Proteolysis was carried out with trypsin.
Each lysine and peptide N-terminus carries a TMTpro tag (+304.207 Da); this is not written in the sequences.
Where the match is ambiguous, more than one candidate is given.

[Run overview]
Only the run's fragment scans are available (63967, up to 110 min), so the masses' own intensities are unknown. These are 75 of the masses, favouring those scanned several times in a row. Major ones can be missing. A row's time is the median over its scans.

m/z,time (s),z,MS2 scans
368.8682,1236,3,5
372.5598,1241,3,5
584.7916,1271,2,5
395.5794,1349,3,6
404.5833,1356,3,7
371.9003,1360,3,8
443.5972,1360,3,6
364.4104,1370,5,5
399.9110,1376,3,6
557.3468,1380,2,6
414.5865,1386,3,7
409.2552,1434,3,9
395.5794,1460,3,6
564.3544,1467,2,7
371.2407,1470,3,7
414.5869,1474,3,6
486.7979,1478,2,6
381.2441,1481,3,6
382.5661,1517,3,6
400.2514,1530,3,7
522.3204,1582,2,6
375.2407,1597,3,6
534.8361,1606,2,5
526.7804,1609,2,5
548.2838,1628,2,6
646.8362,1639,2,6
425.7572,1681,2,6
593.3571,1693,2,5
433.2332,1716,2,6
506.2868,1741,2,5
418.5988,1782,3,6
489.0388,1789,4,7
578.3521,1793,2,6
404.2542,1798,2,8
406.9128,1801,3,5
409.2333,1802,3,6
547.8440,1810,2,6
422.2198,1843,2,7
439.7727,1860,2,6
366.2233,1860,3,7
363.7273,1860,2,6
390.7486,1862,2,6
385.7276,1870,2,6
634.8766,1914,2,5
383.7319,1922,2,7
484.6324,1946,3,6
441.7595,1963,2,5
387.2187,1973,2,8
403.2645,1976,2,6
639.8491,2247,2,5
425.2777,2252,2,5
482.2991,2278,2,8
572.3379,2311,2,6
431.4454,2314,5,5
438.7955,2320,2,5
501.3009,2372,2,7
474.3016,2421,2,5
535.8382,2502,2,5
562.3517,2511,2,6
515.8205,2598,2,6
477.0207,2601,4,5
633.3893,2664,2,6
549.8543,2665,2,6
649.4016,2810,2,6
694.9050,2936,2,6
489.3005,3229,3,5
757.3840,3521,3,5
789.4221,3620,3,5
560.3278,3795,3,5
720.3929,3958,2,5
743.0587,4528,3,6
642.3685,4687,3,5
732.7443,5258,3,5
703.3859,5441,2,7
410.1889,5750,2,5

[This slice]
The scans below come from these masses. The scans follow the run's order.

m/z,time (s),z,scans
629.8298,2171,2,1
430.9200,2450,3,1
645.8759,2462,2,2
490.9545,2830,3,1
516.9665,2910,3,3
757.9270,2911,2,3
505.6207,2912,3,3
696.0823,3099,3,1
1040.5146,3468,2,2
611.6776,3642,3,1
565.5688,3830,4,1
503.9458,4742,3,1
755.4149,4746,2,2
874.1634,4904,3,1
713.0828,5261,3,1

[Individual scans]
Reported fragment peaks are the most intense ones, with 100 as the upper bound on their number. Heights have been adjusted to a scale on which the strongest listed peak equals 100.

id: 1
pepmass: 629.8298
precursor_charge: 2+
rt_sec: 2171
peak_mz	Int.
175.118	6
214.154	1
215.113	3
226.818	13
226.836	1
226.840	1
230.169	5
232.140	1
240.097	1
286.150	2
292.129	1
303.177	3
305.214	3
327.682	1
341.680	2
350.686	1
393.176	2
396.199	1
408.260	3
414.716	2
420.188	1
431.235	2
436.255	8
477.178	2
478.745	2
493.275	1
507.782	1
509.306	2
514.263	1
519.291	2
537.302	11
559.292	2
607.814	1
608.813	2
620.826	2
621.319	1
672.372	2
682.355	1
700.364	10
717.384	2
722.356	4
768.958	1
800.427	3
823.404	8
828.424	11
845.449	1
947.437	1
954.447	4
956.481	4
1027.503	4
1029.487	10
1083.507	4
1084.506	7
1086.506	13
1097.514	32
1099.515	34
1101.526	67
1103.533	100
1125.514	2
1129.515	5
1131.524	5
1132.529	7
Matched peaks: 175.118 = y1 +R, 232.140 = y2 +G, 303.177 = y3 +A, 431.235 = y4 +Q, 559.292 = y5 +Q, 722.356 = y6 +Y, 823.404 = y7 +T, 436.255 = b1 +M, 537.302 = b2 +T, 700.364 = b3 +Y, 828.424 = b4 +Q, 956.481 = b5 +Q, 215.113 = y2-NH3, 286.150 = y3-NH3, 519.291 = b2-H2O, 682.355 = b3-H2O, 408.260 = a1, 509.306 = a2, 672.372 = a3, 800.427 = a4, 620.826 = prec-H2O 2+, 621.319 = prec-NH3 2+, 393.176 = internal TYQ, 420.188 = internal YQQ, 305.214 = intact tag
Shortlist:
  MTYQQAGR | 99%

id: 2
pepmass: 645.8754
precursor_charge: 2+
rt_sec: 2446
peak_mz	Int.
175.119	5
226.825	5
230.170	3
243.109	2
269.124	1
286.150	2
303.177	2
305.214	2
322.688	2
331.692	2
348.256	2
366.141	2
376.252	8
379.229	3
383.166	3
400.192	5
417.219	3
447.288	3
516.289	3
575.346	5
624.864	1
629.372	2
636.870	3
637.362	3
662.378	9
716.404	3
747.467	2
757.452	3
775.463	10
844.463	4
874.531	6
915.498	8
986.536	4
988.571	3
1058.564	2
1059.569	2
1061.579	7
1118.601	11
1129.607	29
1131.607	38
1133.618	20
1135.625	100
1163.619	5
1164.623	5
Matched peaks: 175.119 = y1 +R, 303.177 = y2 +Q, 417.219 = y3 +N, 516.289 = y4 +V, 629.372 = y5 +L, 716.404 = y6 +S, 844.463 = y7 +Q, 915.498 = y8 +A, 376.252 = b1 +A, 447.288 = b2 +A, 575.346 = b3 +Q, 662.378 = b4 +S, 775.463 = b5 +L, 874.531 = b6 +V, 988.571 = b7 +N, 286.150 = y2-NH3, 400.192 = y3-NH3, 757.452 = b5-H2O, 348.256 = a1, 747.467 = a5, 636.870 = prec-H2O 2+, 637.362 = prec-NH3 2+, 305.214 = intact tag
Shortlist:
  AAQSLVNQR | 99%

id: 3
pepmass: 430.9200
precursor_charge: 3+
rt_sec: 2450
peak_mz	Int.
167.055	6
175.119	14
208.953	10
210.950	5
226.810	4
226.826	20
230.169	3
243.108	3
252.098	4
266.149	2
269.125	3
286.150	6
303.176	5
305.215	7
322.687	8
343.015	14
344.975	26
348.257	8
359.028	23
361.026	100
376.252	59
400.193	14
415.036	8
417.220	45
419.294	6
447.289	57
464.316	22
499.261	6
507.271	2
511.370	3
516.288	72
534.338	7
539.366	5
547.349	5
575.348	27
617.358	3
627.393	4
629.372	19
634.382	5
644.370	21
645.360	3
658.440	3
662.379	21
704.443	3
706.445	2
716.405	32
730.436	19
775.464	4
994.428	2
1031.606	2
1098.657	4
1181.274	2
Same neutral mass as scan 2, in a different charge state and at about the same time. Recurring here: scan 2's b4, b5, y1, y2, y3, y4, y5 and y6.
Matched peaks: 175.119 = y1 +R, 303.176 = y2 +Q, 417.220 = y3 +N, 516.288 = y4 +V, 629.372 = y5 +L, 716.405 = y6 +S, 376.252 = b1 +A, 447.289 = b2 +A, 575.348 = b3 +Q, 662.379 = b4 +S, 775.464 = b5 +L, 286.150 = y2-NH3, 400.193 = y3-NH3, 499.261 = y4-NH3, 644.370 = b4-H2O, 348.257 = a1, 419.294 = a2, 547.349 = a3, 634.382 = a4, 243.108 = internal NQ, 305.215 = intact tag
Shortlist:
  AAQSLVNQR | 99%

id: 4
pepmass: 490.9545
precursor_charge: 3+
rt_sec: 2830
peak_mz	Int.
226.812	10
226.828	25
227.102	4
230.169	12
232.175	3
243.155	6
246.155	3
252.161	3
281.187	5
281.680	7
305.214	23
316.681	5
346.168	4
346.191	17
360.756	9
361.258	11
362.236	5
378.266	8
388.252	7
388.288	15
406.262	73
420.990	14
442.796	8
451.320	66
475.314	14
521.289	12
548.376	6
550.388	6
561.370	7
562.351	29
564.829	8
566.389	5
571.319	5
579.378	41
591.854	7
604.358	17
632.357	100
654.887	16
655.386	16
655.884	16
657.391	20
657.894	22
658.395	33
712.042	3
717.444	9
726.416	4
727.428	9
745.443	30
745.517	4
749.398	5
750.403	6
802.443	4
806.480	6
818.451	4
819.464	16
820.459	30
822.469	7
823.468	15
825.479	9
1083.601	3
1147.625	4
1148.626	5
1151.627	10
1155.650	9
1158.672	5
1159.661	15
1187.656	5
Matched peaks: 451.320 = y1 +K, 579.378 = y2 +Q, 726.416 = y3 +M[Oxidation], 406.262 = b1 +T, 632.357 = b3 +PE, 745.443 = b4 +L, 561.370 = y2-H2O, 562.351 = y2-NH3, 281.680 = y2-NH3 2+, 822.469 = y4-NH3, 727.428 = b4-H2O, 378.266 = a1, 475.314 = a2, 604.358 = a3, 717.444 = a4, 227.102 = internal PE, 305.214 = intact tag
Shortlist:
  TPELM[Oxidation]QK | 99%

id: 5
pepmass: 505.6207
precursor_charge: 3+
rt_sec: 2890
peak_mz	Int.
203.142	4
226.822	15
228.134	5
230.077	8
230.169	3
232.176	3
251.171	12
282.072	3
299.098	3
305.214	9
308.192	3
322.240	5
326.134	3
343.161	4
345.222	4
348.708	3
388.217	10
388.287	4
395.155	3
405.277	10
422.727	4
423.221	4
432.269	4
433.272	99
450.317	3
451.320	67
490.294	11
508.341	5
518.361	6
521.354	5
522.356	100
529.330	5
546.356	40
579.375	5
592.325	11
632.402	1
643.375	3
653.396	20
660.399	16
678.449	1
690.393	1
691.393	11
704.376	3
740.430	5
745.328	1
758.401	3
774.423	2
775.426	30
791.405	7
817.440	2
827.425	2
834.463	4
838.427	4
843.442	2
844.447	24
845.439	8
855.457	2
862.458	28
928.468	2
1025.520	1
Matched peaks: 451.320 = y1 +K, 522.356 = y2 +A, 653.396 = y3 +M, 740.430 = y4 +S, 855.457 = y5 +D, 433.272 = b1 +Q, 546.356 = b2 +I, 660.399 = b3 +N, 775.426 = b4 +D, 862.458 = b5 +S, 838.427 = y5-NH3, 529.330 = b2-NH3, 643.375 = b3-NH3, 758.401 = b4-NH3, 844.447 = b5-H2O, 845.439 = b5-NH3, 405.277 = a1, 518.361 = a2, 632.402 = a3, 834.463 = a5, 228.134 = internal IN, 230.077 = internal ND, 343.161 = internal IND, 305.214 = intact tag
Shortlist:
  QINDSMAK | 99%
Likely co-fragmented peptide: ANPHSMIDAVR/3 at m/z 505.61, with 345.222 = y3, 490.294 = b2, 704.376 = y6, 791.405 = y7, 928.468 = y8, 1025.520 = y9

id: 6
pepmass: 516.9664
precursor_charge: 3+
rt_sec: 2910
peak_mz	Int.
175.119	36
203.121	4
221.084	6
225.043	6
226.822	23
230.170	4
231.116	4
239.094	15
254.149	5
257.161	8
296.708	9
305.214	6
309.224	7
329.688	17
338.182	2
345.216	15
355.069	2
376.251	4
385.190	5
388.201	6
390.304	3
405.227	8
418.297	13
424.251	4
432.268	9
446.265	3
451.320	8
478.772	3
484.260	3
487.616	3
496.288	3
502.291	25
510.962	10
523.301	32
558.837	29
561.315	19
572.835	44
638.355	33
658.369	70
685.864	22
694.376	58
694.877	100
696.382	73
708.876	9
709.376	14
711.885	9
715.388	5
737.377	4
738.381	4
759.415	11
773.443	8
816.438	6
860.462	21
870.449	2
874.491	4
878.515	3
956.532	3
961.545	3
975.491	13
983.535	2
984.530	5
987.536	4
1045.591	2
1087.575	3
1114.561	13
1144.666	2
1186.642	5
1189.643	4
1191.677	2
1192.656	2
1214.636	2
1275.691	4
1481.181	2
Matched peaks: 175.119 = y1 +R, 405.227 = y3 +MV, 561.315 = y5 +GV, 658.369 = y6 +P, 329.688 = y6 2+, 759.415 = y7 +T, 860.462 = y8 +T, 975.491 = y9 +D, 418.297 = b1 +I, 345.216 = b3 2+ +RD, 446.265 = b5 2+ +TT, 1045.591 = b7 +PG, 523.301 = b7 2+, 1144.666 = b8 +V, 572.835 = b8 2+, 1275.691 = b9 +M, 638.355 = b9 2+, 257.161 = y2-NH3, 388.201 = y3-NH3, 1114.561 = y10-NH3, 773.443 = b4-NH3, 874.491 = b5-NH3, 390.304 = a1, 510.962 = prec-H2O 3+, 203.121 = internal VM-CO, 231.116 = internal VM, 254.149 = internal PGV, 385.190 = internal PGVM, 484.260 = internal PGVMV, 305.214 = intact tag
Shortlist:
  IRDTTPGVMVR | 99%

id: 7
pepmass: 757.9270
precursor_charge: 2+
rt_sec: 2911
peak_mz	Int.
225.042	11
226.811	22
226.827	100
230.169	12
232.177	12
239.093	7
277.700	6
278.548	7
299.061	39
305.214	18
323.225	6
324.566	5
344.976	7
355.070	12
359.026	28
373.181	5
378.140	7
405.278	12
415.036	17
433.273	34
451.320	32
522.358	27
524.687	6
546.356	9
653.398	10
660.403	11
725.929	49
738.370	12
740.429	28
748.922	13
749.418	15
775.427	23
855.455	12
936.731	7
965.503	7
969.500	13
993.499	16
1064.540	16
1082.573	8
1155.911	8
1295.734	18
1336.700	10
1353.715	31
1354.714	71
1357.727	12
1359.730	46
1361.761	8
Same neutral mass as scan 5, at another charge and at about the same time. The peaks in common include scan 5's b2, b3, b4, y1, y2, y3, y4 and y5.
Matched peaks: 451.320 = y1 +K, 522.358 = y2 +A, 653.398 = y3 +M, 740.429 = y4 +S, 855.455 = y5 +D, 969.500 = y6 +N, 433.273 = b1 +Q, 546.356 = b2 +I, 660.403 = b3 +N, 775.427 = b4 +D, 993.499 = b6 +SM, 1064.540 = b7 +A, 405.278 = a1, 965.503 = a6, 748.922 = prec-H2O 2+, 749.418 = prec-NH3 2+, 305.214 = intact tag
Shortlist:
  QINDSMAK | 99%

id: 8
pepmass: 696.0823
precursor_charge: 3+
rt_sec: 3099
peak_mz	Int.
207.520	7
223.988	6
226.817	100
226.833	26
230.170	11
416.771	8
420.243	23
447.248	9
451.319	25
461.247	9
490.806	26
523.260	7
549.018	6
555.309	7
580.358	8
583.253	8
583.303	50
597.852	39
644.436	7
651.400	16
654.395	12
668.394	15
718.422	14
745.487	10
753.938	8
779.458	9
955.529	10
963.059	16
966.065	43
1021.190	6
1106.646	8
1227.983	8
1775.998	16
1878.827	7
Matched peaks: 451.319 = y1 +K, 580.358 = y2 +E, 651.400 = y3 +A, 779.458 = y4 +Q, 1106.646 = y7 +VDL, 490.806 = b4 2+, 597.852 = b6 2+ +VD, 654.395 = b7 2+ +L, 718.422 = b8 2+ +Q, 753.938 = b9 2+ +A
Shortlist:
  KGADVDLQAEK | 99%

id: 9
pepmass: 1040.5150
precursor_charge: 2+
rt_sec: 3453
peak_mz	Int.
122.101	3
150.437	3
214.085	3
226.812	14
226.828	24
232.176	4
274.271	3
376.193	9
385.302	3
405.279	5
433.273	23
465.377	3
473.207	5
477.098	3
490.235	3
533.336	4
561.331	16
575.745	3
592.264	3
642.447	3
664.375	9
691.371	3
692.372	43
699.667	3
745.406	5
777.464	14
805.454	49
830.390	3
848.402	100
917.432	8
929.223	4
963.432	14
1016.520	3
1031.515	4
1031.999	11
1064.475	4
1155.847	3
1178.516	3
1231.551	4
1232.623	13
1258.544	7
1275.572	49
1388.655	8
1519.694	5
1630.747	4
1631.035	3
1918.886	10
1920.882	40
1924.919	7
Matched peaks: 376.193 = y3 +SNR, 490.235 = y4 +N, 848.402 = y8, 963.432 = y9 +N[Deamidated], 1064.475 = y10 +T, 1178.516 = y11 +N, 1275.572 = y12 +P, 1388.655 = y13 +L, 1519.694 = y14 +M, 433.273 = b1 +Q, 561.331 = b2 +Q, 692.372 = b3 +M, 805.454 = b4 +L, 1232.623 = b8, 473.207 = y4-NH3, 830.390 = y8-H2O, 1258.544 = y12-NH3, 405.279 = a1, 533.336 = a2, 664.375 = a3, 777.464 = a4, 1031.515 = prec-H2O 2+, 1031.999 = prec-NH3 2+
Shortlist:
  QQMLPNTN[Deamidated]GGMLNSNR | 99%

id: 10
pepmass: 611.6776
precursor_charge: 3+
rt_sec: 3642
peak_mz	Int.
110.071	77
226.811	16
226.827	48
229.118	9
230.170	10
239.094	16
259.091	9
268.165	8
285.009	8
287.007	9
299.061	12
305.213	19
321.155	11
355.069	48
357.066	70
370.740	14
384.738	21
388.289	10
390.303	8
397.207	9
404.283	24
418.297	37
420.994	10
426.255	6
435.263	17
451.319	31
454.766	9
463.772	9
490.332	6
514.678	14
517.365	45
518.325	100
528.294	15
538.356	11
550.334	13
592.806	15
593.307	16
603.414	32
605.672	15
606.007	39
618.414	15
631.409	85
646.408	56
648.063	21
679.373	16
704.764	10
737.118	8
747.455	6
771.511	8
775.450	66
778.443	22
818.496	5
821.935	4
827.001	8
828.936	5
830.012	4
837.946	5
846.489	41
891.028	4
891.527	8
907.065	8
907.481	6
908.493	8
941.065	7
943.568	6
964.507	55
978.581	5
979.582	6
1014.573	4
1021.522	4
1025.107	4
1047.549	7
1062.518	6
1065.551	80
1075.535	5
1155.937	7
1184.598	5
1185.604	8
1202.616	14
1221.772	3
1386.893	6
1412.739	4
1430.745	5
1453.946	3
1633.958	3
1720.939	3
Matched peaks: 550.334 = y4, 679.373 = y5 +E, 778.443 = y6 +V, 907.481 = y7 +E, 964.507 = y8 +G, 1065.551 = y9 +T, 1202.616 = y10 +H, 404.283 = b1 +V, 518.325 = b2 +N, 631.409 = b3 +I, 384.738 = b4 2+ +H, 435.263 = b5 2+ +T, 463.772 = b6 2+ +G, 528.294 = b7 2+ +E, 321.155 = y2-NH3, 1047.549 = y9-H2O, 1184.598 = y10-H2O, 592.806 = y10-H2O 2+, 426.255 = b5-H2O 2+, 454.766 = b6-H2O 2+, 490.332 = a2, 603.414 = a3, 605.672 = prec-H2O 3+, 606.007 = prec-NH3 3+, 229.118 = internal EV, 110.071 = imm. H, 305.213 = intact tag, 593.307 = y10-H2O 2+ iso1
Shortlist:
  VNIHTGEVEVIYR | 99%

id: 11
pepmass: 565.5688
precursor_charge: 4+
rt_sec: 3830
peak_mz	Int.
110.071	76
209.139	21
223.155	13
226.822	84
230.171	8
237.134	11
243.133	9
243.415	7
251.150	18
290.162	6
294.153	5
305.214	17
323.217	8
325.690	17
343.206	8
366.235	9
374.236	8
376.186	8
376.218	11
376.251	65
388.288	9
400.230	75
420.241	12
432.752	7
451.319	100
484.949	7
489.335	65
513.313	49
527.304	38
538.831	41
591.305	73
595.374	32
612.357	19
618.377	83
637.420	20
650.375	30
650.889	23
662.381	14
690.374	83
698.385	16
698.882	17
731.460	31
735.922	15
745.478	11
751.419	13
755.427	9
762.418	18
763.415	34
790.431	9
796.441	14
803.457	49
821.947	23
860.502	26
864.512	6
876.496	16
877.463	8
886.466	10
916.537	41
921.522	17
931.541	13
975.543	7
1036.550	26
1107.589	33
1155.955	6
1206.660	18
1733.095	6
Matched peaks: 343.206 = y3 +PAR, 400.230 = y4 +G, 513.313 = y5 +I, 650.375 = y6 +H, 325.690 = y6 2+, 751.419 = y7 +T, 376.218 = y7 2+, 864.512 = y8 +I, 432.752 = y8 2+, 921.522 = y9 +G, 1036.550 = y10 +N[Deamidated], 1107.589 = y11 +A, 1206.660 = y12 +V, 420.241 = b1 +D, 591.305 = b3 +GN, 690.374 = b4 +V, 803.457 = b5 +I, 916.537 = b6 +I, 527.304 = b7 2+ +H, 612.357 = b9 2+ +VA, 698.385 = b11 2+ +N[Deamidated]G, 796.441 = b13-H2O 2+, 662.381 = a4, 209.139 = internal HV-CO, 223.155 = internal IH-CO, 237.134 = internal HV, 251.150 = internal IH, 110.071 = imm. H, 305.214 = intact tag, 698.882 = b11 2+ iso1
Shortlist:
  DGNVIIHVAN[Deamidated]GITHIGPAR | 99%

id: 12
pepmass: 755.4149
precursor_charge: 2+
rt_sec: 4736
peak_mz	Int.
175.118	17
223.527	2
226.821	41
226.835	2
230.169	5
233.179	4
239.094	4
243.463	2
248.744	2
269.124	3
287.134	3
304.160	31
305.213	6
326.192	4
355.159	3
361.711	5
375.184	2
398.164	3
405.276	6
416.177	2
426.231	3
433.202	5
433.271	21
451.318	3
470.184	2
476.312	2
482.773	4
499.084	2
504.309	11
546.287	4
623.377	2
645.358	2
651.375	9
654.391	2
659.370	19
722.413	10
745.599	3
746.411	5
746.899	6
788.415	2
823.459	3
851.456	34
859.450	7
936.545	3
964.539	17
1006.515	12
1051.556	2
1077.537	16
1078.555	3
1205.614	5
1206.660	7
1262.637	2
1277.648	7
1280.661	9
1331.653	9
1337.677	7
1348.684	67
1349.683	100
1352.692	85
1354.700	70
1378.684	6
Matched peaks: 175.118 = y1 +R, 304.160 = y2 +E, 433.202 = y3 +E, 546.287 = y4 +L, 659.370 = y5 +L, 788.415 = y6 +E, 859.450 = y7 +A, 1006.515 = y8 +F, 433.271 = b1 +Q, 504.309 = b2 +A, 651.375 = b3 +F, 722.413 = b4 +A, 851.456 = b5 +E, 964.539 = b6 +L, 1206.660 = b8 +LE, 287.134 = y2-NH3, 416.177 = y3-NH3, 405.276 = a1, 476.312 = a2, 623.377 = a3, 823.459 = a5, 936.545 = a6, 746.411 = prec-H2O 2+, 746.899 = prec-NH3 2+, 305.213 = intact tag
Shortlist:
  QAFAELLEER | 99%

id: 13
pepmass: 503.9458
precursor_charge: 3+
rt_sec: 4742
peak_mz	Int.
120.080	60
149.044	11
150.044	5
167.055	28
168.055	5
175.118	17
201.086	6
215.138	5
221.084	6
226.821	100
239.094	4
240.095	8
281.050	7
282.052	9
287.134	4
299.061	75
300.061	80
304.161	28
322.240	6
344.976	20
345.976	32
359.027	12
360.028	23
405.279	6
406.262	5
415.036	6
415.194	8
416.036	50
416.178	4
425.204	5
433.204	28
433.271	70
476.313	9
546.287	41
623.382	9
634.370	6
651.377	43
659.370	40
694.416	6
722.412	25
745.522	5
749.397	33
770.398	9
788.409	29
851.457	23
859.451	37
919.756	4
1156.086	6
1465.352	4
Same neutral mass as scan 12, at another charge and at about the same time. Shared peaks include scan 12's b5, y1, y2, y3, y4, y5, y6 and y7.
Matched peaks: 175.118 = y1 +R, 304.161 = y2 +E, 433.204 = y3 +E, 546.287 = y4 +L, 659.370 = y5 +L, 788.409 = y6 +E, 859.451 = y7 +A, 433.271 = b1 +Q, 651.377 = b3 +AF, 722.412 = b4 +A, 851.457 = b5 +E, 287.134 = y2-NH3, 415.194 = y3-H2O, 416.178 = y3-NH3, 770.398 = y6-H2O, 405.279 = a1, 476.313 = a2, 623.382 = a3, 694.416 = a4, 201.086 = internal AE, 120.080 = imm. F
Shortlist:
  QAFAELLEER | 99%

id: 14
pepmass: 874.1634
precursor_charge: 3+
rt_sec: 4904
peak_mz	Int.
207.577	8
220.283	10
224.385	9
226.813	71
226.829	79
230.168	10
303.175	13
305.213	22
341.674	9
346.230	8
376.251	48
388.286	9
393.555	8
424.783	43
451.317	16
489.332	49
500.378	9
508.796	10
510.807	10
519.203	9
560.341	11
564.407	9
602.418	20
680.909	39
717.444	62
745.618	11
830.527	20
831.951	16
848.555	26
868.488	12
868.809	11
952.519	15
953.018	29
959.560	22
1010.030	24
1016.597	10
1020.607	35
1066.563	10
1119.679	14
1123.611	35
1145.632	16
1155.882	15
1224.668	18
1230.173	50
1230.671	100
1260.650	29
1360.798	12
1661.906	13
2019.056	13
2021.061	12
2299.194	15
Matched peaks: 303.175 = y3 +GAR, 848.555 = y5 +KL, 424.783 = y5 2+, 1020.607 = y7 +GD, 510.807 = y7 2+, 1119.679 = y8 +V, 560.341 = y8 2+, 680.909 = y10 2+ +LQ, 1661.906 = y13 +GED, 952.519 = y15 2+ +LE, 2019.056 = y16 +D, 1010.030 = y16 2+, 1066.563 = y17 2+ +I, 376.251 = b1 +A, 489.332 = b2 +L, 602.418 = b3 +I, 717.444 = b4 +D, 830.527 = b5 +L, 959.560 = b6 +E, 1016.597 = b7 +G, 1145.632 = b8 +E, 1260.650 = b9 +D, 868.488 = prec-NH3 3+, 305.213 = intact tag, 953.018 = y15 2+ iso1
Shortlist:
  ALIDLEGEDLQVGDKLGAR | 99%

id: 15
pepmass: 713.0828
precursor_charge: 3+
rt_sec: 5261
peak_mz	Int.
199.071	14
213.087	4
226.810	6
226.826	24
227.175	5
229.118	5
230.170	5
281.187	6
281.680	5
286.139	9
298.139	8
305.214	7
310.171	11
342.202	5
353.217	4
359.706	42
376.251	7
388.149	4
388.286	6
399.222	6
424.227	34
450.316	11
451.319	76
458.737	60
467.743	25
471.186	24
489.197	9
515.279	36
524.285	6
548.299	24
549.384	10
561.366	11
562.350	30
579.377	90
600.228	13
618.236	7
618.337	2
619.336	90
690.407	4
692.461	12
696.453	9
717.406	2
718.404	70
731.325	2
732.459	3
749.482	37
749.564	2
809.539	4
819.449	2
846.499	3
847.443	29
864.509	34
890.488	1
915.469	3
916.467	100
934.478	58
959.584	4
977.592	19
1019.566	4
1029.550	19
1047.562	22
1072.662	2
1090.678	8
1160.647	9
Matched peaks: 451.319 = y1 +K, 579.377 = y2 +Q, 692.461 = y3 +I, 749.482 = y4 +G, 864.509 = y5 +D, 977.592 = y6 +L, 1090.678 = y7 +I, 376.251 = b1 +A, 548.299 = b3 +GD, 619.336 = b4 +A, 718.404 = b5 +V, 847.443 = b6 +E, 934.478 = b7 +S, 1047.562 = b8 +I, 1160.647 = b9 +I, 561.366 = y2-H2O, 562.350 = y2-NH3, 281.680 = y2-NH3 2+, 732.459 = y4-NH3, 846.499 = y5-H2O, 959.584 = y6-H2O, 1072.662 = y7-H2O, 916.467 = b7-H2O, 1029.550 = b8-H2O, 690.407 = a5, 819.449 = a6, 1019.566 = a8, 227.175 = internal II, 229.118 = internal VE, 286.139 = internal DAV, 342.202 = internal ILD, 399.222 = internal ILDG, 305.214 = intact tag
Shortlist:
  AGDAVESIILDGIQK | 99%

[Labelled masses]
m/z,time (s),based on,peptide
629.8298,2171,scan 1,MTYQQAGR
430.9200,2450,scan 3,AAQSLVNQR
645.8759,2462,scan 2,AAQSLVNQR
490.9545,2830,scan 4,TPELM[Oxidation]QK
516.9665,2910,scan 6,IRDTTPGVMVR
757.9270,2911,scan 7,QINDSMAK
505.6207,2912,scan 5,QINDSMAK
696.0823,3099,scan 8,KGADVDLQAEK
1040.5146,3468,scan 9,QQMLPNTN[Deamidated]GGMLNSNR
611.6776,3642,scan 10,VNIHTGEVEVIYR
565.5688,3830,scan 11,DGNVIIHVAN[Deamidated]GITHIGPAR
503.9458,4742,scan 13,QAFAELLEER
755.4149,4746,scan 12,QAFAELLEER
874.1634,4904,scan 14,ALIDLEGEDLQVGDKLGAR
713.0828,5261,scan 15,AGDAVESIILDGIQK